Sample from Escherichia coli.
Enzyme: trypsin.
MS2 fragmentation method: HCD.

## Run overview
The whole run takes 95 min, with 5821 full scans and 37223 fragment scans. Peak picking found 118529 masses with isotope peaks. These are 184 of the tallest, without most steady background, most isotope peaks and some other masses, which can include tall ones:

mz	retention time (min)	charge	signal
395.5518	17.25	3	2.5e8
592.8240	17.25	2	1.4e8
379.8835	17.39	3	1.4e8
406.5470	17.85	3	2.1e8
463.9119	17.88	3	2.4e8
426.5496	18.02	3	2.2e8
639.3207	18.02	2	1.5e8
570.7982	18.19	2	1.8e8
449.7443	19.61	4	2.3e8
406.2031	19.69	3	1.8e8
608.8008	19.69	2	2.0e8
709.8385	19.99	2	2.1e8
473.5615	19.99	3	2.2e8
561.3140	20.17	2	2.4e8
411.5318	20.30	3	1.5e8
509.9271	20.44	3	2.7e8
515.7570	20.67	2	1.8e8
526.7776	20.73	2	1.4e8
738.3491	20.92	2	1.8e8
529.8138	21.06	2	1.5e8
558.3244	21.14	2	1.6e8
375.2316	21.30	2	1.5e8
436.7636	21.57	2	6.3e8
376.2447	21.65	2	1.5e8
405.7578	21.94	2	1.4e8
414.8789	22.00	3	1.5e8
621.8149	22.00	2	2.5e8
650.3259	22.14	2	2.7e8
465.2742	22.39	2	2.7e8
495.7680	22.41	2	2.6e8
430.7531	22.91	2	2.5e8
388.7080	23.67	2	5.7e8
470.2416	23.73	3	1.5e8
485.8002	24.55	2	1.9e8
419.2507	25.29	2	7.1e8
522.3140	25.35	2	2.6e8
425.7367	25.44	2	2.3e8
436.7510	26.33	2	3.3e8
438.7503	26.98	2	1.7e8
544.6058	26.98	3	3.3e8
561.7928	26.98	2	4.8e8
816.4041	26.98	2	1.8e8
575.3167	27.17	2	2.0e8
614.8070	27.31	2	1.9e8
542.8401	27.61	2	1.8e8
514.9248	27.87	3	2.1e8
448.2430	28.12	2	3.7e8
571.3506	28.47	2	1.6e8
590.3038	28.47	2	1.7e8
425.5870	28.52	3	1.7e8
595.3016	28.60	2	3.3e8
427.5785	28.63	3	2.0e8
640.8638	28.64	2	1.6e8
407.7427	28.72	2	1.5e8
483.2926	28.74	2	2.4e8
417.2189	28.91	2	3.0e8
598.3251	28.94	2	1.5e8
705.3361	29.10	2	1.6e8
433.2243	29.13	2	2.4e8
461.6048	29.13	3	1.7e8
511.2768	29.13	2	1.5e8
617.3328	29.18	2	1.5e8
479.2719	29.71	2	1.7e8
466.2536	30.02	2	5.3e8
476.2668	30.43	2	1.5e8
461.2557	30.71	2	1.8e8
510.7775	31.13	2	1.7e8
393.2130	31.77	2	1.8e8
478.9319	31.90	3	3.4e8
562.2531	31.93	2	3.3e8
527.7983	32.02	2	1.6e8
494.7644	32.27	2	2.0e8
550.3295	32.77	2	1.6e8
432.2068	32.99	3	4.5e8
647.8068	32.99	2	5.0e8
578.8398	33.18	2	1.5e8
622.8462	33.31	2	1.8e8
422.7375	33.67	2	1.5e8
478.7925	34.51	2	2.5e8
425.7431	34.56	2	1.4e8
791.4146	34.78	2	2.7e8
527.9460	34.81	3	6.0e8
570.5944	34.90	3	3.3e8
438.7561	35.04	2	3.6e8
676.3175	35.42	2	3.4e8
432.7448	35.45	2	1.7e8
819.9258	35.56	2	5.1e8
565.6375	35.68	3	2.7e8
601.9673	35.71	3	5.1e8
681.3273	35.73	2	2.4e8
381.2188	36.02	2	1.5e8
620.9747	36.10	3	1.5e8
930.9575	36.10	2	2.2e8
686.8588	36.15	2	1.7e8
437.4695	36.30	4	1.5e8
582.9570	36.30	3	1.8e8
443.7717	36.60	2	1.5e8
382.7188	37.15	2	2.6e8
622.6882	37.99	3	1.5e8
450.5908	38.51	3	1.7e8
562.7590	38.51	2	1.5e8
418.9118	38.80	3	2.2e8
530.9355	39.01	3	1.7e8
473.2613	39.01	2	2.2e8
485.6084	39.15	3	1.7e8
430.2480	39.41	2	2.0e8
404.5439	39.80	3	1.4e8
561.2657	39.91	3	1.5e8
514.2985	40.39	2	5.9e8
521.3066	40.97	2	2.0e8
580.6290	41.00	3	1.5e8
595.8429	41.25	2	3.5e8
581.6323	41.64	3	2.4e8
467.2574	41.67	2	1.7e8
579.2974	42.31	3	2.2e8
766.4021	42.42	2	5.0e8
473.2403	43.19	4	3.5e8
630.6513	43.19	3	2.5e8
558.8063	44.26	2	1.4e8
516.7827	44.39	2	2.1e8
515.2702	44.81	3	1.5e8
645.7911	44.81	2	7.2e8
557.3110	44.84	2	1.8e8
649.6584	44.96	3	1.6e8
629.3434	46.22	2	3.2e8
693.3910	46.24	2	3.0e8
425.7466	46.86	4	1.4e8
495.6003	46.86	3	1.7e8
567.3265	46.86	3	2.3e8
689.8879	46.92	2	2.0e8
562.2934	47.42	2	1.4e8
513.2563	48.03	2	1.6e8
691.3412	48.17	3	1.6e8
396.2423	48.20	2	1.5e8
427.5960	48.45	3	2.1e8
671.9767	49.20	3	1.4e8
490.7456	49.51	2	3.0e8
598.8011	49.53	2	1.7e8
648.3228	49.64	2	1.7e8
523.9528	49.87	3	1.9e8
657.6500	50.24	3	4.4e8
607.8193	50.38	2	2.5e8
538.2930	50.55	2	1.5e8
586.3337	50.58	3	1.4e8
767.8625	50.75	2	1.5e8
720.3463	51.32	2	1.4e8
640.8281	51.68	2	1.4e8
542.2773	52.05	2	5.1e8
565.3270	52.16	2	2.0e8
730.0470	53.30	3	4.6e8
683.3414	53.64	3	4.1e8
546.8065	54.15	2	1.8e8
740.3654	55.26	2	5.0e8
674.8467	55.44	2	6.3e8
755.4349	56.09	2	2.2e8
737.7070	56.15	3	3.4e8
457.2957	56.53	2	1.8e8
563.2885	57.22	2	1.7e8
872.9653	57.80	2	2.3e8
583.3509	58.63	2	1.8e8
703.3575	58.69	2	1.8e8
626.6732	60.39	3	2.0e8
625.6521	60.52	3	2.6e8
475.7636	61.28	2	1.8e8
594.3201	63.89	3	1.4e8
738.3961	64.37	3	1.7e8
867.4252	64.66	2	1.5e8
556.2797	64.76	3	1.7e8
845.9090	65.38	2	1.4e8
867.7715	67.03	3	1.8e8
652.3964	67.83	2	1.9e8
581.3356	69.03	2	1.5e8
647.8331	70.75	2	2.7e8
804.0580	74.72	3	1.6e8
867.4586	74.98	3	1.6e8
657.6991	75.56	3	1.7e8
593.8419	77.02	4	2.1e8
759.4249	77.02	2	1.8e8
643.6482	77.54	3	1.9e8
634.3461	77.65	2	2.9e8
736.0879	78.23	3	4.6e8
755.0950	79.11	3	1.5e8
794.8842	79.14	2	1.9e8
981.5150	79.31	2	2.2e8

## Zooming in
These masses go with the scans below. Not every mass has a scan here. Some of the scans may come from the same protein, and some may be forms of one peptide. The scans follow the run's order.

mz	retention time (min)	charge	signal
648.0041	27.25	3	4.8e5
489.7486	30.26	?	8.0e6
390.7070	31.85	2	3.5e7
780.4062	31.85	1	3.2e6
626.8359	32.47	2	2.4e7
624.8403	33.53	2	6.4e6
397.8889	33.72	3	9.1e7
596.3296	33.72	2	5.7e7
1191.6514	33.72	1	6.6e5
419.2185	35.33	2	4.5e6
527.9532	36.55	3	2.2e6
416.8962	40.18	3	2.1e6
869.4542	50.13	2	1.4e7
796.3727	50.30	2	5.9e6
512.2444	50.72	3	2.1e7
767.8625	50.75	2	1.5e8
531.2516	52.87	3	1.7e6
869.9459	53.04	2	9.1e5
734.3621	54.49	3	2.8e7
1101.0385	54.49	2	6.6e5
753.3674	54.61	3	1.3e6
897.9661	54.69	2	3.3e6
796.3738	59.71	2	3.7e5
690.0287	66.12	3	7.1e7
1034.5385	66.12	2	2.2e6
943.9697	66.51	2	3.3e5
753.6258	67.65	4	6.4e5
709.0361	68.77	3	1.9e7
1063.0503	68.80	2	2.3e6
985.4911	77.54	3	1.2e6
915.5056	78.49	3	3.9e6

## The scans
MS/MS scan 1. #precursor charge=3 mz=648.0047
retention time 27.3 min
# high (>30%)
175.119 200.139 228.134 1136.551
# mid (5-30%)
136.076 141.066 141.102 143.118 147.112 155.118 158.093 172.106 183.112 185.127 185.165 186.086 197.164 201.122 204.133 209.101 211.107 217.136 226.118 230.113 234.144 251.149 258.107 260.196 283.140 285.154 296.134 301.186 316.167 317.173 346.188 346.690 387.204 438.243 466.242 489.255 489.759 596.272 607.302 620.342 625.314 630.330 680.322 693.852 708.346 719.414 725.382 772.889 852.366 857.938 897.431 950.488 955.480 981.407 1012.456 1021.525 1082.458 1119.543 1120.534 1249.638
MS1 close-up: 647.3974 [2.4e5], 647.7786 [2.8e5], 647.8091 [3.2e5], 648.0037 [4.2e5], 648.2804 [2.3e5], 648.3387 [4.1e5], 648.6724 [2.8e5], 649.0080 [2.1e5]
Matches:
- NIGISAHIDAGK[+57.0215]TTTTER: 75%
What each peak is: 158.093 [y1-NH3+]; 175.119 [y1+]; 183.112 [internal IS-H2O]; 200.139 [a2+]; 201.122 [internal IS]; 209.101 [internal AH]; 211.107 [b2-NH3+]; 228.134 [b2+]; 251.149 [internal HI]; 285.154 [b3+]; 296.134 [internal SAH]; 607.302 [y5+]; 625.314 [y11++]; 693.852 [y12++]; 708.346 [y6+]; 772.889 [y14++]; 857.938 [y16++]; 950.488 [y8+]; 1021.525 [y9+]; 1136.551 [y10+]; 1249.638 [y11+]

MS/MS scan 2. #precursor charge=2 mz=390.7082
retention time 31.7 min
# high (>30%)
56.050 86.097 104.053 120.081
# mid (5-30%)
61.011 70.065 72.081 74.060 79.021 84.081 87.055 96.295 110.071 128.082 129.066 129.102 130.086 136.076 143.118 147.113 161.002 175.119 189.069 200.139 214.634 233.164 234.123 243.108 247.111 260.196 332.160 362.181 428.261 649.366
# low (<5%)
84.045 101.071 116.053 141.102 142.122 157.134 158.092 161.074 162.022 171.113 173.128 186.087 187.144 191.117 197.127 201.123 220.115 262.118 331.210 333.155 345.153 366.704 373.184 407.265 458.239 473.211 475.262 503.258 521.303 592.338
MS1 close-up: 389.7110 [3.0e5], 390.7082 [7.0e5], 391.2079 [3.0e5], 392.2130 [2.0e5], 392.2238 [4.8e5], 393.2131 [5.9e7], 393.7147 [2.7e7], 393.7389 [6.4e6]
Matches:
- MGANFLK: 99%
What each peak is: 84.081 [immonium K-NH3]; 86.097 [immonium L/I]; 87.055 [immonium N]; 101.071 [internal GA-CO]; 104.053 [immonium M]; 120.081 [immonium F]; 129.066 [internal GA]; 129.102 [y1-H2O+]; 130.086 [y1-NH3+]; 147.113 [y1+]; 158.092 [internal AN-CO]; 161.074 [a2+]; 186.087 [internal AN]; 189.069 [b2+]; 234.123 [internal NF-CO]; 243.108 [internal GAN]; 260.196 [y2+]; 262.118 [internal NF]; 333.155 [internal ANF]; 407.265 [y3+]; 521.303 [y4+]; 592.338 [y5+]; 649.366 [y6+]

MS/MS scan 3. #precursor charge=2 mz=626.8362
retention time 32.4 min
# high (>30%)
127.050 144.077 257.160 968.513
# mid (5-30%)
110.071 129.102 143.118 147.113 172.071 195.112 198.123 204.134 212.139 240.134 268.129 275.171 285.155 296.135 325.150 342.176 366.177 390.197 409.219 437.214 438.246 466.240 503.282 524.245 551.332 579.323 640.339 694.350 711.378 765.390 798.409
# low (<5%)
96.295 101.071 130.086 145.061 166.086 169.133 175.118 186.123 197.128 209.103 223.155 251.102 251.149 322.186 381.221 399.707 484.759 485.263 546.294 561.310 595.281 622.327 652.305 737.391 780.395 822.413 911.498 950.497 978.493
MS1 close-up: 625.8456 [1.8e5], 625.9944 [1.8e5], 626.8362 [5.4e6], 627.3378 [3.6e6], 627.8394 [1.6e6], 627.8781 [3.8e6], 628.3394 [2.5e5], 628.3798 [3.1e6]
Matches:
- [+57.0215]-NIGISAHIDAGK: 85%
What each peak is: 110.071 [immonium H]; 129.102 [y1-H2O+]; 130.086 [y1-NH3+]; 144.077 [a1+]; 147.113 [y1+]; 172.071 [b1+]; 186.123 [y2-H2O+]; 204.134 [y2+]; 209.103 [internal AH]; 223.155 [internal HI-CO]; 251.149 [internal HI]; 257.160 [a2+]; 268.129 [b2-NH3+]; 275.171 [y3+]; 285.155 [b2+]; 296.135 [internal SAH]; 322.186 [internal AHI]; 325.150 [b3-NH3+]; 342.176 [b3+]; 366.177 [internal HID]; 390.197 [y4+]; 399.707 [y8++]; 409.219 [internal ISAH]; 437.214 [internal AHID]; 484.759 [y10++]; 485.263 [y10++ iso1]; 503.282 [y5+]; 622.327 [y6-H2O+]; 640.339 [y6+]; 694.350 [y7-NH3+]; 711.378 [y7+]; 780.395 [y8-H2O+]; 798.409 [y8+]; 911.498 [y9+]; 950.497 [y10-H2O+]; 968.513 [y10+]; 978.493 [b9+]

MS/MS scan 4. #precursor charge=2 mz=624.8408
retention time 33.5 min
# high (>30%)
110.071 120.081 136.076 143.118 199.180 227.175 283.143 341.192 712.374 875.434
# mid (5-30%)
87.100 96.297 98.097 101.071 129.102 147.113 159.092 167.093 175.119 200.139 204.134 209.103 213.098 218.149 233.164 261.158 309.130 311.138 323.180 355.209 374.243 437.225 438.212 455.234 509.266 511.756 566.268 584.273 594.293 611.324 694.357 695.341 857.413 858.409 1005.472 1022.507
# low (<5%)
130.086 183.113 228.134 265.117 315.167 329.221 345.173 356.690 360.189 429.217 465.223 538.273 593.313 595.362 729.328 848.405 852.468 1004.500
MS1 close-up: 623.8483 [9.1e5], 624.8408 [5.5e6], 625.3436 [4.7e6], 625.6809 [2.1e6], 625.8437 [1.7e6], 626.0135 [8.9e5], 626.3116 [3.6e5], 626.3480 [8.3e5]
Matches:
- ILFYTGVNH[+57.0215]K: 75%
What each peak is: 110.071 [immonium H]; 120.081 [immonium F]; 129.102 [y1-H2O+]; 130.086 [y1-NH3+]; 136.076 [immonium Y]; 147.113 [y1+]; 199.180 [a2+]; 227.175 [b2+]; 233.164 [internal LF-CO]; 261.158 [internal LF]; 265.117 [internal YT]; 283.143 [internal FY-CO]; 309.130 [internal NH[+57.0215]]; 311.138 [internal FY]; 323.180 [y2-H2O+]; 341.192 [y2+]; 356.690 [y6++]; 374.243 [b3+]; 429.217 [y7-H2O++]; 437.225 [y3-H2O+]; 438.212 [y3-NH3+]; 455.234 [y3+]; 465.223 [internal GVNH[+57.0215]]; 511.756 [y8++]; 594.293 [y5-NH3+]; 611.324 [y5+]; 694.357 [y6-H2O+]; 695.341 [y6-NH3+]; 712.374 [y6+]; 858.409 [y7-NH3+]; 875.434 [y7+]; 1004.500 [y8-H2O+]; 1005.472 [y8-NH3+]; 1022.507 [y8+]

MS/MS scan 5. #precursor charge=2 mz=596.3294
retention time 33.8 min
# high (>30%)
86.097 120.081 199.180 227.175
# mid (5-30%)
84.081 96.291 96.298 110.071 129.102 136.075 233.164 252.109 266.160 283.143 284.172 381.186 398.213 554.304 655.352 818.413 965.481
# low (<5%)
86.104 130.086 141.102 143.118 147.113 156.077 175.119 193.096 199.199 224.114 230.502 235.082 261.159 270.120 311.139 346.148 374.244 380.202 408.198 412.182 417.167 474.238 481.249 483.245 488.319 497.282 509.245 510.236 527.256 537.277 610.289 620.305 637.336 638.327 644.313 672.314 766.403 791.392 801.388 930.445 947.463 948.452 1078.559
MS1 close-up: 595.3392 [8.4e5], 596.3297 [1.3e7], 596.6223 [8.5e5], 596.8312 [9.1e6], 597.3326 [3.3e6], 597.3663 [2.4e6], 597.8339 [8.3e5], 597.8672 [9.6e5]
Matches:
- ILFYTGVNHK: 99%
What each peak is: 84.081 [immonium K-NH3]; 86.097 [immonium L/I]; 110.071 [immonium H]; 120.081 [immonium F]; 129.102 [y1-H2O+]; 130.086 [y1-NH3+]; 136.075 [immonium Y]; 147.113 [y1+]; 199.180 [a2+]; 224.114 [internal NH-CO]; 227.175 [b2+]; 233.164 [internal LF-CO]; 252.109 [internal NH]; 261.159 [internal LF]; 266.160 [y2-H2O+]; 283.143 [internal FY-CO]; 284.172 [y2+]; 311.139 [internal FY]; 374.244 [b3+]; 380.202 [y3-H2O+]; 381.186 [y3-NH3+]; 398.213 [y3+]; 408.198 [internal GVNH]; 474.238 [y8-H2O++]; 483.245 [y8++]; 497.282 [y4+]; 537.277 [y5-NH3+]; 554.304 [y5+]; 637.336 [y6-H2O+]; 638.327 [y6-NH3+]; 655.352 [y6+]; 801.388 [y7-NH3+]; 818.413 [y7+]; 947.463 [y8-H2O+]; 948.452 [y8-NH3+]; 965.481 [y8+]; 1078.559 [y9+]

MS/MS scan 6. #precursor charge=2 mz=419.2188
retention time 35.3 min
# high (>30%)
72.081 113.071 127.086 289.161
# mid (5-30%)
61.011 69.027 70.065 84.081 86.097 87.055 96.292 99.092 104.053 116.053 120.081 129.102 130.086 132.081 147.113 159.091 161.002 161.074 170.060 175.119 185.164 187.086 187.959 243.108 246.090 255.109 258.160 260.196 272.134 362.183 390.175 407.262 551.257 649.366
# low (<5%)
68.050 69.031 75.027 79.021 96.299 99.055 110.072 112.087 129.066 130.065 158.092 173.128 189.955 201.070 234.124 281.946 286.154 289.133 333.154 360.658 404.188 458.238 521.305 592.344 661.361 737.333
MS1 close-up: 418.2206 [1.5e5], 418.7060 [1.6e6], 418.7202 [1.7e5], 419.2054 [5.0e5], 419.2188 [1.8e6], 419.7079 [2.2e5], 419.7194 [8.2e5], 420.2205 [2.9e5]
Against scan 2, this peptide measures about 57.02 Da heavier. Recurring here: that scan's y1+, y2+, y3+, y4+, y5+ and y6+. Moved by the same mass: scan 2's b2+ to 246.090.
Matches:
- [+57.0215]-MGANFLK: 70%
What each peak is: 84.081 [immonium K-NH3]; 86.097 [immonium L/I]; 87.055 [immonium N]; 104.053 [immonium M]; 120.081 [immonium F]; 129.102 [y1-H2O+]; 130.086 [y1-NH3+]; 147.113 [y1+]; 161.074 [a1+]; 243.108 [internal GAN]; 246.090 [b2+]; 260.196 [y2+]; 289.133 [a3+]; 333.154 [internal ANF]; 390.175 [internal GANF]; 407.262 [y3+]; 521.305 [y4+]; 592.344 [y5+]; 649.366 [y6+]

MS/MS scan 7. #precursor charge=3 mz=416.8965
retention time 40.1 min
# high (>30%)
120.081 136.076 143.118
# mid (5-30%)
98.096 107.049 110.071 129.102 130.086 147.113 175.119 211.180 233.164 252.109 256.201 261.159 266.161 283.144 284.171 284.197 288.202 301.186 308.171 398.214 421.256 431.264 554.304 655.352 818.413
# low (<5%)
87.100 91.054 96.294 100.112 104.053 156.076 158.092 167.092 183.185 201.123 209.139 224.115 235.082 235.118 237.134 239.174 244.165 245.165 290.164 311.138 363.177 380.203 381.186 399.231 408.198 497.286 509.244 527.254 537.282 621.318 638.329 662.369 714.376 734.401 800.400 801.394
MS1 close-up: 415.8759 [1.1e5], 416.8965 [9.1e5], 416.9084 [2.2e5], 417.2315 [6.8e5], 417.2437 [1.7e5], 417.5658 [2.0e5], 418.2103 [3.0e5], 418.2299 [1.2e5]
Against scan 5, the neutral mass is about 57.02 Da heavier. Recurring here: scan 5's y1+, y2+, y3+, y4+, y5+, y6+ and y7+. Shifted by that mass: that scan's b2+ to 284.197, b3+ to 431.264.
Matches:
- [+57.0215]-ILFYTGVNHK: 70%
What each peak is: 110.071 [immonium H]; 120.081 [immonium F]; 129.102 [y1-H2O+]; 130.086 [y1-NH3+]; 136.076 [immonium Y]; 143.118 [a1+]; 147.113 [y1+]; 224.115 [internal NH-CO]; 233.164 [internal LF-CO]; 252.109 [internal NH]; 256.201 [a2+]; 261.159 [internal LF]; 266.161 [y2-H2O+]; 283.144 [internal FY-CO]; 284.171 [y2+]; 284.197 [b2+]; 311.138 [internal FY]; 380.203 [y3-H2O+]; 381.186 [y3-NH3+]; 398.214 [y3+]; 408.198 [internal GVNH]; 431.264 [b3+]; 497.286 [y4+]; 537.282 [y5-NH3+]; 554.304 [y5+]; 638.329 [y6-NH3+]; 655.352 [y6+]; 800.400 [y7-H2O+]; 801.394 [y7-NH3+]; 818.413 [y7+]

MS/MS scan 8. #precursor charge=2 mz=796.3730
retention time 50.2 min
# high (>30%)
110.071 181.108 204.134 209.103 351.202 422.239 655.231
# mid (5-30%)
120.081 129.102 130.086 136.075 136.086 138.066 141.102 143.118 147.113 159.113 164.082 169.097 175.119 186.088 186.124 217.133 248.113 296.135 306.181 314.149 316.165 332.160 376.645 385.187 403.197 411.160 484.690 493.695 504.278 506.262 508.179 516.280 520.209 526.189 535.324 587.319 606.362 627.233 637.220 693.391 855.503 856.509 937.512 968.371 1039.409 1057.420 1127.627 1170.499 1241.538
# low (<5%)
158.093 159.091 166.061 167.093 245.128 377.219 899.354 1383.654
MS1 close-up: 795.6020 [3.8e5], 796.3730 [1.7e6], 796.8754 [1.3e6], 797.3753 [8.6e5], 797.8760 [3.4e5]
Matches: no confident match

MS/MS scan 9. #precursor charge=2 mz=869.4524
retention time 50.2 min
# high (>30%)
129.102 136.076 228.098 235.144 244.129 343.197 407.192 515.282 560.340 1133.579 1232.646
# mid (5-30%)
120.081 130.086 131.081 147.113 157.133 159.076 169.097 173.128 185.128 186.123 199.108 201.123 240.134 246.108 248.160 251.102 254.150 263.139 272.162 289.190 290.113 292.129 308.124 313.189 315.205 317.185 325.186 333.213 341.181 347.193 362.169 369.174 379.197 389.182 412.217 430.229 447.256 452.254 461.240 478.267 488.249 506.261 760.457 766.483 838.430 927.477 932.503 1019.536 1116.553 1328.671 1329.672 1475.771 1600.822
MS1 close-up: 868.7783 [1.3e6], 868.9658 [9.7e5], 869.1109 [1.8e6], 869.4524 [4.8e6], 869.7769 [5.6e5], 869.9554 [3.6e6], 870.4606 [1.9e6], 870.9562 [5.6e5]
Matches:
- VYSGVVNSGDTVLNSVK: 99%
What each peak is: 129.102 [y1-H2O+]; 130.086 [y1-NH3+]; 136.076 [immonium Y]; 147.113 [y1+]; 173.128 [internal TV-CO]; 201.123 [internal TV]; 235.144 [a2+]; 244.129 [internal SGV]; 251.102 [internal YS]; 263.139 [b2+]; 290.113 [internal YSG-H2O]; 308.124 [internal YSG]; 313.189 [internal VVN]; 315.205 [y3-H2O+]; 333.213 [y3+]; 343.197 [internal SGVV]; 379.197 [a4+]; 389.182 [b4-H2O+]; 407.192 [b4+]; 430.229 [y4-NH3+]; 447.256 [y4+]; 478.267 [a5+]; 488.249 [b5-H2O+]; 506.261 [b5+]; 560.340 [y5+]; 760.457 [y7+]; 932.503 [y9+]; 1019.536 [y10+]; 1116.553 [y11-NH3+]; 1133.579 [y11+]; 1232.646 [y12+]; 1475.771 [y15+]
Probable co-eluting peptide: SASLAYQNAVTAVSEGKPDSIPAAEK (3+, m/z 868.78): 159.076 [b2+]; 246.108 [b3+]; 347.193 [y3+]; 515.282 [y5+]; 927.477 [y9+]; 1328.671 [y13+]

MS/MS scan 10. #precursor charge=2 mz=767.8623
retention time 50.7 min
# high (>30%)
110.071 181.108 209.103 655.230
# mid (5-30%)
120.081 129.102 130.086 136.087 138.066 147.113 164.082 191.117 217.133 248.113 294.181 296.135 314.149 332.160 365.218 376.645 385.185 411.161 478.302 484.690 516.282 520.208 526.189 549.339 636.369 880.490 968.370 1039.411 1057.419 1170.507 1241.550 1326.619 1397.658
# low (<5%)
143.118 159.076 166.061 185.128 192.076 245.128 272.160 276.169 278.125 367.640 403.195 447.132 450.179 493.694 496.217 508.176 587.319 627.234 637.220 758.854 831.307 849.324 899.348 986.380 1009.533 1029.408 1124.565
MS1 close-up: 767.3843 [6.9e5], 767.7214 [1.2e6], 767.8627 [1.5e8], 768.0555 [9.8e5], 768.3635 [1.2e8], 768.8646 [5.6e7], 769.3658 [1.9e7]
Matches:
- HASDDEPFSALAFK: 99%
What each peak is: 110.071 [immonium H]; 120.081 [immonium F]; 129.102 [y1-H2O+]; 130.086 [y1-NH3+]; 147.113 [y1+]; 159.076 [internal AS]; 181.108 [a2+]; 185.128 [internal AL]; 209.103 [b2+]; 217.133 [internal PF-CO]; 245.128 [internal PF]; 272.160 [internal SAL]; 276.169 [y2-H2O+]; 278.125 [b3-H2O+]; 294.181 [y2+]; 296.135 [b3+]; 314.149 [internal PFS-H2O]; 332.160 [internal PFS]; 365.218 [y3+]; 367.640 [b7-H2O++]; 376.645 [b7++]; 403.195 [internal PFSA]; 411.161 [b4+]; 447.132 [internal SDDE]; 450.179 [b8++]; 478.302 [y4+]; 484.690 [b9-H2O++]; 493.694 [b9++]; 508.176 [b5-H2O+]; 516.282 [internal PFSAL]; 520.208 [b10-H2O++]; 526.189 [b5+]; 549.339 [y5+]; 587.319 [internal PFSALA]; 627.234 [a6+]; 636.369 [y6+]; 637.220 [b6-H2O+]; 655.230 [b6+]; 758.854 [precursor-H2O++]; 880.490 [y8+]; 899.348 [b8+]; 968.370 [b9-H2O+]; 986.380 [b9+]; 1009.533 [y9+]; 1039.411 [b10-H2O+]; 1057.419 [b10+]; 1124.565 [y10+]; 1170.507 [b11+]; 1241.550 [b12+]; 1326.619 [y12+]; 1397.658 [y13+]

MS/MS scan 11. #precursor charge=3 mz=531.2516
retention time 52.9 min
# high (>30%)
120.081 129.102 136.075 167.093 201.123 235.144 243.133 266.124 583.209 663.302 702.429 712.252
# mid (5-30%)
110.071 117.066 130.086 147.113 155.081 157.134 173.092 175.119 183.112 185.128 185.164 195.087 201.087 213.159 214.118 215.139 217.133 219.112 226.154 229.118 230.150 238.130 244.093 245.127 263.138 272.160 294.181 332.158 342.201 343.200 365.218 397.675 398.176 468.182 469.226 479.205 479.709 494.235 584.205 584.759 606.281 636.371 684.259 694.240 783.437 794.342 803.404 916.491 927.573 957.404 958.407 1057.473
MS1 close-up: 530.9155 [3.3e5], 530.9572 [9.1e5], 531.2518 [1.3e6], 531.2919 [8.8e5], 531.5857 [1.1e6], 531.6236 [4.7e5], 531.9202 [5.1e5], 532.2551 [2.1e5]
Against scan 10, this peptide measures about 57.02 Da heavier. The peaks in common include scan 10's y1+, y2+, y3+ and y6+. Shifted by that mass: scan 10's b2+ to 266.124, b4+ to 468.182, b5+ to 583.209, b6+ to 712.252.
Matches:
- [+57.0215]-HASDDEPFSALAFK: 55%
- H[+57.0215]ASDDEPFSALAFK: 35%
What each peak is (first sequence): 110.071 [immonium H]; 120.081 [immonium F]; 129.102 [y1-H2O+]; 130.086 [y1-NH3+]; 147.113 [y1+]; 167.093 [a1+]; 183.112 [y3++]; 195.087 [b1+]; 238.130 [a2+]; 266.124 [b2+]; 272.160 [internal SAL]; 294.181 [y2+]; 332.158 [internal PFS]; 343.200 [internal SALA]; 365.218 [y3+]; 468.182 [b4+]; 583.209 [b5+]; 636.371 [y6+]; 684.259 [a6+]; 694.240 [b6-H2O+]; 712.252 [b6+]; 783.437 [y7+]

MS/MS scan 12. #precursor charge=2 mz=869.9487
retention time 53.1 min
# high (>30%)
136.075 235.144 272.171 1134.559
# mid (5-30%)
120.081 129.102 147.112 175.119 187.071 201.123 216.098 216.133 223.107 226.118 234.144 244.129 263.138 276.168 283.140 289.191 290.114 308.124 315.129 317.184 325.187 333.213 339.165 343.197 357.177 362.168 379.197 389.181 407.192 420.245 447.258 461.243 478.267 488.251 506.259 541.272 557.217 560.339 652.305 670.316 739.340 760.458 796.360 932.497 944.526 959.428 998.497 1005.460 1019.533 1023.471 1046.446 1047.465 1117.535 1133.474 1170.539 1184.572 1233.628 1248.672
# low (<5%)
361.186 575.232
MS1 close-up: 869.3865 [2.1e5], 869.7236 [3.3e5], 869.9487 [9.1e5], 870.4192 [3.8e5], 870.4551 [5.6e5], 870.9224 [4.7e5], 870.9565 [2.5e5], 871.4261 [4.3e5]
Against scan 9, the neutral mass is about 0.99 Da heavier. Recurring here: that scan's b5+, y1+, y3+, y4+, y5+, y7+, y9+ and y10+. Shifted by that mass: that scan's y11+ to 1134.559, y12+ to 1233.628.
Matches:
- VYSGVVN[+0.9840]SGDTVLNSVK: 98%
What each peak is: 129.102 [y1-H2O+]; 136.075 [immonium Y]; 147.112 [y1+]; 226.118 [internal SGV-H2O]; 235.144 [a2+]; 244.129 [internal SGV]; 263.138 [b2+]; 290.114 [internal YSG-H2O]; 308.124 [internal YSG]; 333.213 [y3+]; 343.197 [internal SGVV]; 379.197 [a4+]; 389.181 [b4-H2O+]; 407.192 [b4+]; 447.258 [y4+]; 478.267 [a5+]; 488.251 [b5-H2O+]; 506.259 [b5+]; 560.339 [y5+]; 760.458 [y7+]; 932.497 [y9+]; 1019.533 [y10+]; 1117.535 [y11-NH3+]; 1134.559 [y11+]; 1233.628 [y12+]

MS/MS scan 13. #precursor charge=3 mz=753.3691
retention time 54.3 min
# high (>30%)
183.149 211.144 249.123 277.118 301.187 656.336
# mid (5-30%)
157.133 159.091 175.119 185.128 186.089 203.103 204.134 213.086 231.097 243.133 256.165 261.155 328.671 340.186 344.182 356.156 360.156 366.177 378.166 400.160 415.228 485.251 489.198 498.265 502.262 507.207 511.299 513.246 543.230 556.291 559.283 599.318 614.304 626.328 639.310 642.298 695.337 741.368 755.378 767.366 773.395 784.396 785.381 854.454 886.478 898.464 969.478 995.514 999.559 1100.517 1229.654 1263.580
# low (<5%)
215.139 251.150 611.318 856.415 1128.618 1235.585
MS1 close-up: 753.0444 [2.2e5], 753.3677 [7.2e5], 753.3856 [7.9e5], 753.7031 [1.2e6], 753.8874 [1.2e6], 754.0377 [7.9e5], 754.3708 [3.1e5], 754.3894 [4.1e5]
Matches: no peptide assigned

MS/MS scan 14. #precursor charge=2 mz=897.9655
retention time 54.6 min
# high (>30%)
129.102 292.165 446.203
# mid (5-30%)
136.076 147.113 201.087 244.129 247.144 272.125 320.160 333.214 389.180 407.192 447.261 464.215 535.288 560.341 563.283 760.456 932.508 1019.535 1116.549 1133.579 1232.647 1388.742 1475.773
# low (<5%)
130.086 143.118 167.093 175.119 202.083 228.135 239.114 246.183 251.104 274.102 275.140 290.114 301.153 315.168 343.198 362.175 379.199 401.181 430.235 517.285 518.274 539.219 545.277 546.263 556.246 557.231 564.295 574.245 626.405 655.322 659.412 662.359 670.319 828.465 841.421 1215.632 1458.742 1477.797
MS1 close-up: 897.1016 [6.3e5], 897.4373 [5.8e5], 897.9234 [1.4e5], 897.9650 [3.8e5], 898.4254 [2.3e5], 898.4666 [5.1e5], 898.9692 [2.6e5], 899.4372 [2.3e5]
Compared with scan 9, the neutral mass is about 57.03 Da heavier. The peaks in common include scan 9's y4+, y5+, y7+, y9+, y10+, y11+, y12+ and y15+. Moved by the same mass: scan 9's b2+ to 320.160, b4+ to 464.215, b5+ to 563.283.
Matches:
- [+57.0215]-VYSGVVNSGDTVLNSVK: 55%
What each peak is: 129.102 [a1+]; 130.086 [y1-NH3+]; 136.076 [immonium Y]; 147.113 [y1+]; 202.083 [internal NS]; 228.135 [internal LN]; 244.129 [internal SGV]; 246.183 [y2+]; 251.104 [internal YS]; 274.102 [internal GDT]; 292.165 [a2+]; 301.153 [internal VNS]; 315.168 [internal LNS]; 320.160 [b2+]; 333.214 [y3+]; 343.198 [internal SGVV]; 379.199 [a3+]; 389.180 [b3-H2O+]; 407.192 [b3+]; 430.235 [y4-NH3+]; 446.203 [b4-H2O+]; 447.261 [y4+]; 464.215 [b4+]; 535.288 [a5+]; 545.277 [b5-H2O+]; 560.341 [y5+]; 563.283 [b5+]; 659.412 [y6+]; 662.359 [b6+]; 760.456 [y7+]; 932.508 [y9+]; 1019.535 [y10+]; 1116.549 [y11-NH3+]; 1133.579 [y11+]; 1215.632 [y12-NH3+]; 1232.647 [y12+]; 1388.742 [y14+]; 1458.742 [y15-NH3+]; 1475.773 [y15+]

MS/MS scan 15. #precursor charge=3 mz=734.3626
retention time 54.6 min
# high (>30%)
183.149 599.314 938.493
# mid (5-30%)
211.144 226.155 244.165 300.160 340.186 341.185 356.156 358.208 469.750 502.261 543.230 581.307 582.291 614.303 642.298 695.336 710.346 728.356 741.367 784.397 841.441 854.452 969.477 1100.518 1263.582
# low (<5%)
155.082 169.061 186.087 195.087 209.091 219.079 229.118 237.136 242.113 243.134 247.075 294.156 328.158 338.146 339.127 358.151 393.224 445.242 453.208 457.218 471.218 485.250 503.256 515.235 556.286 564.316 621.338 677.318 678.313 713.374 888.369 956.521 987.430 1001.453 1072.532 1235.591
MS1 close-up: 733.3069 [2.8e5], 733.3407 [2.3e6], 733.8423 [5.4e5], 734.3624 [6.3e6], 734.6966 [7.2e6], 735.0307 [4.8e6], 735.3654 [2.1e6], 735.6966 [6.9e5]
Matches:
- GQYGHVVIDMYPLEPGSNPK: 99%
What each peak is: 155.082 [internal PG]; 169.061 [b2-NH3+]; 183.149 [internal PL-CO]; 186.087 [b2+]; 195.087 [internal GH]; 211.144 [internal PL]; 219.079 [internal DM-CO]; 226.155 [y2-H2O+]; 229.118 [internal ID]; 237.136 [internal HV]; 242.113 [internal PGS]; 243.134 [internal LE]; 244.165 [y2+]; 247.075 [internal DM]; 294.156 [internal GHV]; 300.160 [y6++]; 340.186 [internal PLE]; 341.185 [y3-NH3+]; 356.156 [internal PGSN]; 358.151 [internal YGH]; 358.208 [y3+]; 393.224 [internal GHVV]; 445.242 [y4+]; 453.208 [internal PGSNP]; 457.218 [internal YGHV]; 469.750 [y9++]; 502.261 [y5+]; 515.235 [a5+]; 543.230 [b5+]; 581.307 [y6-H2O+]; 582.291 [y6-NH3+]; 599.314 [y6+]; 614.303 [a6+]; 642.298 [b6+]; 710.346 [y7-H2O+]; 713.374 [a7+]; 728.356 [y7+]; 741.367 [b7+]; 841.441 [y8+]; 854.452 [b8+]; 938.493 [y9+]; 969.477 [b9+]; 1072.532 [y19++]; 1100.518 [b10+]; 1235.591 [a11+]; 1263.582 [b11+]

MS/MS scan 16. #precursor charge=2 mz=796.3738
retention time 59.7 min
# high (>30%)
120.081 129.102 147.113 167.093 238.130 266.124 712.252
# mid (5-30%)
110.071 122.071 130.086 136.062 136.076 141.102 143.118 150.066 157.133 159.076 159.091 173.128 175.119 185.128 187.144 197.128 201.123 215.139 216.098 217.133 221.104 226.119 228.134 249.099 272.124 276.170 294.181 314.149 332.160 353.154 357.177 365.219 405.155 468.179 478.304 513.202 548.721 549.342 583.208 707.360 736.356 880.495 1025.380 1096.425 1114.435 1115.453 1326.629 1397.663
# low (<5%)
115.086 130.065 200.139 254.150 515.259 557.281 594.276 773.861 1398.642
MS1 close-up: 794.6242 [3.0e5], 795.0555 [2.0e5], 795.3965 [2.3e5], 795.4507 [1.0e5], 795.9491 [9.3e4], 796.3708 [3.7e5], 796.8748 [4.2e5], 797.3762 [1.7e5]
Against scan 10, the neutral mass is about 57.02 Da heavier. Shared peaks include that scan's y1+, y2+, y3+, y4+, y5+, y8+, y12+ and y13+. Shifted by that mass: scan 10's b2+ to 266.124, b3+ to 353.154, b4+ to 468.179, b5+ to 583.208, b6+ to 712.252.
Matches:
- H[+57.0215]ASDDEPFSALAFK: 65%
- [+57.0215]-HASDDEPFSALAFK: 20%
What each peak is (first sequence): 110.071 [immonium H]; 120.081 [immonium F]; 129.102 [y1-H2O+]; 130.086 [y1-NH3+]; 147.113 [y1+]; 157.133 [internal AL-CO]; 159.076 [internal AS]; 167.093 [a1+]; 185.128 [internal AL]; 238.130 [a2+]; 266.124 [b2+]; 276.170 [y2-H2O+]; 294.181 [y2+]; 314.149 [internal PFS-H2O]; 332.160 [internal PFS]; 353.154 [b3+]; 365.219 [y3+]; 405.155 [b7++]; 468.179 [b4+]; 478.304 [y4+]; 513.202 [b9-H2O++]; 548.721 [b10-H2O++]; 549.342 [y5+]; 583.208 [b5+]; 712.252 [b6+]; 880.495 [y8+]; 1025.380 [b9-H2O+]; 1096.425 [b10-H2O+]; 1114.435 [b10+]; 1326.629 [y12+]; 1397.663 [y13+]

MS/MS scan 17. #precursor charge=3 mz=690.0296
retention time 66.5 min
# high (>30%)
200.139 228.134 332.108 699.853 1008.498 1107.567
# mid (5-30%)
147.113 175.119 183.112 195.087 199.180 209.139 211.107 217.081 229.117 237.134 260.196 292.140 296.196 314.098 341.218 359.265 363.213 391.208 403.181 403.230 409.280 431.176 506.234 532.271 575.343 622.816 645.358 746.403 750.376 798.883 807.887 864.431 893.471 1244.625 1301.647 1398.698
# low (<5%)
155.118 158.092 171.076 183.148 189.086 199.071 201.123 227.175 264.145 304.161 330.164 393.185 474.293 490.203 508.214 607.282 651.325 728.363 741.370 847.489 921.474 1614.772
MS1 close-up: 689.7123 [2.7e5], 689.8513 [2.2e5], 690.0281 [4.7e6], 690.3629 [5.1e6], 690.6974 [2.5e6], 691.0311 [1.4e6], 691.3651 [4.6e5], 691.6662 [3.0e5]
Matches:
- INIIDTPGHVDFTIEVER: 99%
What each peak is: 158.092 [y1-NH3+]; 175.119 [y1+]; 189.086 [internal DT-CO]; 195.087 [internal GH]; 199.071 [internal DT-H2O]; 199.180 [internal II-CO]; 200.139 [a2+]; 201.123 [internal ID-CO]; 209.139 [internal HV-CO]; 211.107 [b2-NH3+]; 217.081 [internal DT]; 227.175 [internal II]; 228.134 [b2+]; 229.117 [internal ID]; 237.134 [internal HV]; 292.140 [internal PGH]; 304.161 [y2+]; 330.164 [internal IDT]; 341.218 [b3+]; 391.208 [internal PGHV]; 393.185 [internal TPGH]; 403.230 [y3+]; 506.234 [internal PGHVD]; 532.271 [y4+]; 622.816 [y10++]; 645.358 [y5+]; 651.325 [y11++]; 699.853 [y12++]; 741.370 [y13-H2O++]; 746.403 [y6+]; 750.376 [y13++]; 798.883 [y14-H2O++]; 807.887 [y14++]; 864.431 [y15++]; 893.471 [y7+]; 1008.498 [y8+]; 1107.567 [y9+]; 1244.625 [y10+]; 1301.647 [y11+]; 1398.698 [y12+]; 1614.772 [y14+]

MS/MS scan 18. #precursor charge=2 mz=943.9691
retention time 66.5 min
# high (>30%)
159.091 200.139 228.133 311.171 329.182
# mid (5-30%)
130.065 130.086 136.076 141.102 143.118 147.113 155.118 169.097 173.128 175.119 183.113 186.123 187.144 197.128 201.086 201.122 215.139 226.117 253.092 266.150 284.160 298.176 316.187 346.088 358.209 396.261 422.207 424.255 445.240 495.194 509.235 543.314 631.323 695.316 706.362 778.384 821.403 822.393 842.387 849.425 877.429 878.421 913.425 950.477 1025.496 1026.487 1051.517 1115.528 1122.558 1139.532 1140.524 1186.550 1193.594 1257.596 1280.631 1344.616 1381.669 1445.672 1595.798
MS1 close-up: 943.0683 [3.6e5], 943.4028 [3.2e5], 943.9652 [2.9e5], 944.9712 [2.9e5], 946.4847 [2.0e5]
Matches:
- [+57.0215]-GITITSAATTAFWSGM[+15.9949]AK: 70%
What each peak is: 130.086 [y1-NH3+]; 147.113 [y1+]; 159.091 [immonium W]; 187.144 [internal IT-CO]; 197.128 [internal IT-H2O]; 200.139 [a2+]; 201.122 [y2-NH3+]; 215.139 [internal IT]; 228.133 [b2+]; 298.176 [internal TIT-H2O]; 311.171 [b3-H2O+]; 316.187 [internal TIT]; 329.182 [b3+]; 358.209 [y4-CH4SO+]; 422.207 [y4+]; 424.255 [b4-H2O+]; 445.240 [y5-CH4SO+]; 509.235 [y5+]; 543.314 [b5+]; 631.323 [y6-CH4SO+]; 695.316 [y6+]; 778.384 [y7-CH4SO+]; 821.403 [y16-H2O++]; 842.387 [y7+]; 849.425 [y8-CH4SO+]; 913.425 [y8+]; 950.477 [y9-CH4SO+]; 1051.517 [y10-CH4SO+]; 1115.528 [y10+]; 1122.558 [y11-CH4SO+]; 1186.550 [y11+]; 1193.594 [y12-CH4SO+]; 1257.596 [y12+]; 1280.631 [y13-CH4SO+]; 1344.616 [y13+]; 1381.669 [y14-CH4SO+]; 1445.672 [y14+]; 1595.798 [y16-CH4SO+]

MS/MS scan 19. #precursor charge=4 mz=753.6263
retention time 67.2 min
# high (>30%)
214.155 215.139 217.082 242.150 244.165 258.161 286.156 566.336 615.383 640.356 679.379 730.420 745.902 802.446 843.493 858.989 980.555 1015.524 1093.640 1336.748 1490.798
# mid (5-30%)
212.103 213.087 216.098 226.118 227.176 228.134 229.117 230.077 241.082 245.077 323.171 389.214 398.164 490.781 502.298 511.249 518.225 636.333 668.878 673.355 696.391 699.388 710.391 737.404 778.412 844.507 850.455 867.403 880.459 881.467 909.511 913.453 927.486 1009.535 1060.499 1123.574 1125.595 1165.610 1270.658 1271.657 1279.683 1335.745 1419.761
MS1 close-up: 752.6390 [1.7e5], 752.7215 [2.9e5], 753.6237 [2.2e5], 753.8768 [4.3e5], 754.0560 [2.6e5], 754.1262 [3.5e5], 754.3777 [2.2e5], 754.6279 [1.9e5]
Matches:
- [+57.0215]-VWTDEESNQTIIAGMGELHLDIIVDR: 10%
- VWTD[+57.0215]EESNQTIIAGMGELHLDIIVDR: 5%
- VWTDE[+57.0215]ESNQTIIAGMGELHLDIIVDR: 5%
- VWTDEE[+57.0215]SNQTIIAGMGELHLDIIVDR: 5%
What each peak is (first sequence): 389.214 [y3+]; 490.781 [y8++]; 502.298 [y4+]; 615.383 [y5+]; 640.356 [y11++]; 730.420 [y6+]; 843.493 [y7+]; 980.555 [y8+]; 1093.640 [y9+]

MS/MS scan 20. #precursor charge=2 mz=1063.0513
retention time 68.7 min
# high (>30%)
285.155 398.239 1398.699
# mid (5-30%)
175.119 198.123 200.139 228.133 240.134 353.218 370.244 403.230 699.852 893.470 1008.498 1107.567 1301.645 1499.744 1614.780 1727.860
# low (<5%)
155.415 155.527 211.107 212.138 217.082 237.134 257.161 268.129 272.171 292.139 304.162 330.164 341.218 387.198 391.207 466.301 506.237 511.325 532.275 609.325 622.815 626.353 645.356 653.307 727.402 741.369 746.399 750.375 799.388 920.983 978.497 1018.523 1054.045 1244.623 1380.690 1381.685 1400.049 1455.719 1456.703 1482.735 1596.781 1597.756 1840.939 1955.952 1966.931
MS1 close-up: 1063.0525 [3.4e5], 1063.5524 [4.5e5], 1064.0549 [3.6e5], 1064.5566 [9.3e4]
Compared with scan 17, this peptide measures about 57.02 Da heavier. The peaks in common include that scan's y9+, y10+, y10++, y11+, y12+, y12++, y13++ and y14+. Shifted by that mass: scan 17's b2+ to 285.155, b3+ to 398.239.
Matches:
- [+57.0215]-INIIDTPGHVDFTIEVER: 65%
What each peak is: 175.119 [y1+]; 200.139 [internal NI-CO]; 217.082 [internal DT]; 228.133 [internal NI]; 237.134 [internal HV]; 257.161 [a2+]; 268.129 [b2-NH3+]; 285.155 [b2+]; 292.139 [internal PGH]; 304.162 [y2+]; 330.164 [internal IDT]; 341.218 [internal NII]; 370.244 [a3+]; 391.207 [internal PGHV]; 398.239 [b3+]; 403.230 [y3+]; 506.237 [internal PGHVD]; 511.325 [b4+]; 532.275 [y4+]; 609.325 [b5-NH3+]; 622.815 [y10++]; 626.353 [b5+]; 645.356 [y5+]; 653.307 [internal PGHVDF]; 699.852 [y12++]; 727.402 [b6+]; 741.369 [y13-H2O++]; 746.399 [y6+]; 750.375 [y13++]; 893.470 [y7+]; 920.983 [y16++]; 1008.498 [y8+]; 1018.523 [b9+]; 1054.045 [precursor-H2O++]; 1107.567 [y9+]; 1244.623 [y10+]; 1301.645 [y11+]; 1380.690 [y12-H2O+]; 1381.685 [y12-NH3+]; 1398.699 [y12+]; 1482.735 [y13-NH3+]; 1499.744 [y13+]; 1597.756 [y14-NH3+]; 1614.780 [y14+]; 1727.860 [y15+]; 1840.939 [y16+]

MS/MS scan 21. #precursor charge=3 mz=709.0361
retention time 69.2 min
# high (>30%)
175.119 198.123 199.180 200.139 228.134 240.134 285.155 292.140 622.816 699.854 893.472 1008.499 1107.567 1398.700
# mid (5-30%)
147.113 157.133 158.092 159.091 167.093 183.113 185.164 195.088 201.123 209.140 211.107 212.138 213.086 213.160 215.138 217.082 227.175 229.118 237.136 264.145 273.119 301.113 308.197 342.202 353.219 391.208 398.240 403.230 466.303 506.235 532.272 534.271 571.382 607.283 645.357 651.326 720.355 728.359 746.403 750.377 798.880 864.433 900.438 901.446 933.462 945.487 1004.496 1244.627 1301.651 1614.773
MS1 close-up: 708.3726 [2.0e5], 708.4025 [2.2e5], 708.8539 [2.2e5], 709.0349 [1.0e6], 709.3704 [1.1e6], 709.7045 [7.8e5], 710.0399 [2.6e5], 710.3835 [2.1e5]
Matches:
- [+57.0215]-INIIDTPGHVDFTIEVER: 50%
What each peak is: 158.092 [y1-NH3+]; 167.093 [internal GH-CO]; 175.119 [y1+]; 195.088 [internal GH]; 199.180 [internal II-CO]; 200.139 [internal NI-CO]; 201.123 [internal ID-CO]; 209.140 [internal HV-CO]; 215.138 [internal TI]; 217.082 [internal DT]; 227.175 [internal II]; 228.134 [internal NI]; 229.118 [internal ID]; 237.136 [internal HV]; 285.155 [b2+]; 292.140 [internal PGH]; 342.202 [internal IID]; 391.208 [internal PGHV]; 398.240 [b3+]; 403.230 [y3+]; 506.235 [internal PGHVD]; 532.272 [y4+]; 622.816 [y10++]; 645.357 [y5+]; 651.326 [y11++]; 699.854 [y12++]; 746.403 [y6+]; 750.377 [y13++]; 798.880 [y14-H2O++]; 864.433 [y15++]; 893.472 [y7+]; 1008.499 [y8+]; 1107.567 [y9+]; 1244.627 [y10+]; 1301.651 [y11+]; 1398.700 [y12+]; 1614.773 [y14+]

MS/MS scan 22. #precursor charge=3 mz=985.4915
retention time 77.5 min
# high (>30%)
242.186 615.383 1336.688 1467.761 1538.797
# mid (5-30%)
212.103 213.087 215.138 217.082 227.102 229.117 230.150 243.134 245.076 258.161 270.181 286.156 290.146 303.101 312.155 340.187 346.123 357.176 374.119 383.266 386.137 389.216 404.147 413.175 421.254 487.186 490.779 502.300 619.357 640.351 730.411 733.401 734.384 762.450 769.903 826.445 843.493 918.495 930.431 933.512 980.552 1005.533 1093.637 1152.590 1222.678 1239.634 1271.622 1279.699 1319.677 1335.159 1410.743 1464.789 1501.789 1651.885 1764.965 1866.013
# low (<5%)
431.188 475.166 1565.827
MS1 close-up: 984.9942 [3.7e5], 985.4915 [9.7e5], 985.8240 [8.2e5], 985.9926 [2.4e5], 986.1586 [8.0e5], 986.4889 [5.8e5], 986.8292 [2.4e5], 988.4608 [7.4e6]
Matches:
- VWTDEESNQTIIAGMGELHLDIIVDR: 99%
What each peak is: 215.138 [internal TI]; 217.082 [internal TD]; 229.117 [internal LD]; 243.134 [internal EL]; 245.076 [internal DE]; 258.161 [a2+]; 286.156 [b2+]; 290.146 [y2+]; 346.123 [internal TDE]; 374.119 [internal DEE]; 389.216 [y3+]; 431.188 [internal SNQT]; 475.166 [internal TDEE]; 490.779 [y8++]; 502.300 [y4+]; 615.383 [y5+]; 640.351 [y11++]; 730.411 [y6+]; 734.384 [y13++]; 769.903 [y14++]; 826.445 [y15++]; 843.493 [y7+]; 933.512 [y17++]; 980.552 [y8+]; 1093.637 [y9+]; 1222.678 [y10+]; 1279.699 [y11+]; 1335.159 [y24++]; 1410.743 [y12+]; 1467.761 [y13+]; 1538.797 [y14+]; 1651.885 [y15+]; 1764.965 [y16+]; 1866.013 [y17+]

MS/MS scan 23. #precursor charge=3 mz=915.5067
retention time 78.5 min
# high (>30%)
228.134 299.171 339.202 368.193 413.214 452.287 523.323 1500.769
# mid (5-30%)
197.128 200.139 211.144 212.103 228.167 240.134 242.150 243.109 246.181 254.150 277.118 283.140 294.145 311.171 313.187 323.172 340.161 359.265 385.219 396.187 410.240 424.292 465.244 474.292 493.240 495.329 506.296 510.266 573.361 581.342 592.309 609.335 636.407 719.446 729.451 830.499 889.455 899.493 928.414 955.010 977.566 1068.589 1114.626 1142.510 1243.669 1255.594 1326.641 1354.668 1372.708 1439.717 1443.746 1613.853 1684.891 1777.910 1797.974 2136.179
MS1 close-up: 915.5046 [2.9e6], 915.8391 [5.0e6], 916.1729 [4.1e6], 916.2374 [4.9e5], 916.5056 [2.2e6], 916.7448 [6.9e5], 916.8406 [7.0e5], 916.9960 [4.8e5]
Matches:
- [+57.0215]-LGANPVPLQLAIGAEEHFTGVVDLVK: 70%
What each peak is: 197.128 [internal PV]; 200.139 [a2+]; 211.144 [internal PL]; 212.103 [internal NP]; 228.134 [b2+]; 242.150 [internal LQ]; 243.109 [internal GAN]; 246.181 [y2+]; 283.140 [internal ANP]; 299.171 [b3+]; 311.171 [internal NPV]; 313.187 [internal QLA]; 339.202 [internal PLQ]; 340.161 [internal GANP]; 359.265 [y3+]; 385.219 [a4+]; 396.187 [b4-NH3+]; 413.214 [b4+]; 452.287 [internal PLQL]; 474.292 [y4+]; 493.240 [b5-NH3+]; 510.266 [b5+]; 523.323 [internal PLQLA]; 573.361 [y5+]; 581.342 [a6+]; 592.309 [b6-NH3+]; 609.335 [b6+]; 636.407 [internal PLQLAI]; 729.451 [y7+]; 830.499 [y8+]; 899.493 [y17++]; 955.010 [y18-NH3++]; 977.566 [y9+]; 1068.589 [y20++]; 1114.626 [y10+]; 1243.669 [y11+]; 1372.708 [y12+]; 1443.746 [y13+]; 1500.769 [y14+]; 1613.853 [y15+]; 1684.891 [y16+]; 1797.974 [y17+]; 2136.179 [y20+]

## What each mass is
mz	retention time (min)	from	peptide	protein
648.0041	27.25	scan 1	NIGISAHIDAGK[+57.0215]TTTTER (uncertain)	fusA, if the peptide is right
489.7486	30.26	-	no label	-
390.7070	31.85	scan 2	MGANFLK	fusA
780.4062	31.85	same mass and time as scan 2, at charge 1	MGANFLK	fusA
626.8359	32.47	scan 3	[+57.0215]-NIGISAHIDAGK	fusA
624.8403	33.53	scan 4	ILFYTGVNH[+57.0215]K (uncertain)	fusA, if the peptide is right
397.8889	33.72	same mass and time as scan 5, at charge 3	ILFYTGVNHK	fusA
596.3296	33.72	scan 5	ILFYTGVNHK	fusA
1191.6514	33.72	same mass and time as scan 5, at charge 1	ILFYTGVNHK	fusA
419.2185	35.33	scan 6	[+57.0215]-MGANFLK (uncertain)	fusA, if the peptide is right
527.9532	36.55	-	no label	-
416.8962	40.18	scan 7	[+57.0215]-ILFYTGVNHK (uncertain)	fusA, if the peptide is right
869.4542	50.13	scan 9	VYSGVVNSGDTVLNSVK	fusA
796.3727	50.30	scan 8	no label	-
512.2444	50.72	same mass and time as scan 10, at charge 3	HASDDEPFSALAFK	fusA
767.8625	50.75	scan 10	HASDDEPFSALAFK	fusA
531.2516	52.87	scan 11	[+57.0215]-HASDDEPFSALAFK (site uncertain)	fusA
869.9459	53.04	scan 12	VYSGVVN[+0.9840]SGDTVLNSVK	fusA
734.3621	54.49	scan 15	GQYGHVVIDMYPLEPGSNPK	fusA
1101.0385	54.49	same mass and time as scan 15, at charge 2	GQYGHVVIDMYPLEPGSNPK	fusA
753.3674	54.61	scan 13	no label	-
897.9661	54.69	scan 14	[+57.0215]-VYSGVVNSGDTVLNSVK (uncertain)	fusA, if the peptide is right
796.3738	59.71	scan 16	H[+57.0215]ASDDEPFSALAFK (site uncertain)	fusA
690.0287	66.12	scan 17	INIIDTPGHVDFTIEVER	fusA
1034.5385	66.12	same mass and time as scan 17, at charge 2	INIIDTPGHVDFTIEVER	fusA
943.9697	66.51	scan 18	[+57.0215]-GITITSAATTAFWSGM[+15.9949]AK (uncertain)	fusA, if the peptide is right
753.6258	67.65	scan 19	[+57.0215]-VWTDEESNQTIIAGMGELHLDIIVDR (only a guess)	fusA, if the peptide is right
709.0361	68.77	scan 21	[+57.0215]-INIIDTPGHVDFTIEVER (only a guess)	fusA, if the peptide is right
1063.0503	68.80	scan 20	[+57.0215]-INIIDTPGHVDFTIEVER (uncertain)	fusA, if the peptide is right
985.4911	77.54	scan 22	VWTDEESNQTIIAGMGELHLDIIVDR	fusA
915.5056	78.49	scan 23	[+57.0215]-LGANPVPLQLAIGAEEHFTGVVDLVK (uncertain)	fusA, if the peptide is right

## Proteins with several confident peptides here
- Scans 2, 3, 5, 9, 10, 11, 12, 15, 16, 17 and 22: 8 peptides of Elongation factor G (fusA, P0A6N0). These scans cover residues 12-23, 30-39, 84-101, 147-153, 310-323, 338-354, 447-472 and 513-532 of its 704 residues. Scans 1, 4, 6, 7, 14, 18, 19, 20, 21 and 23 may belong here too.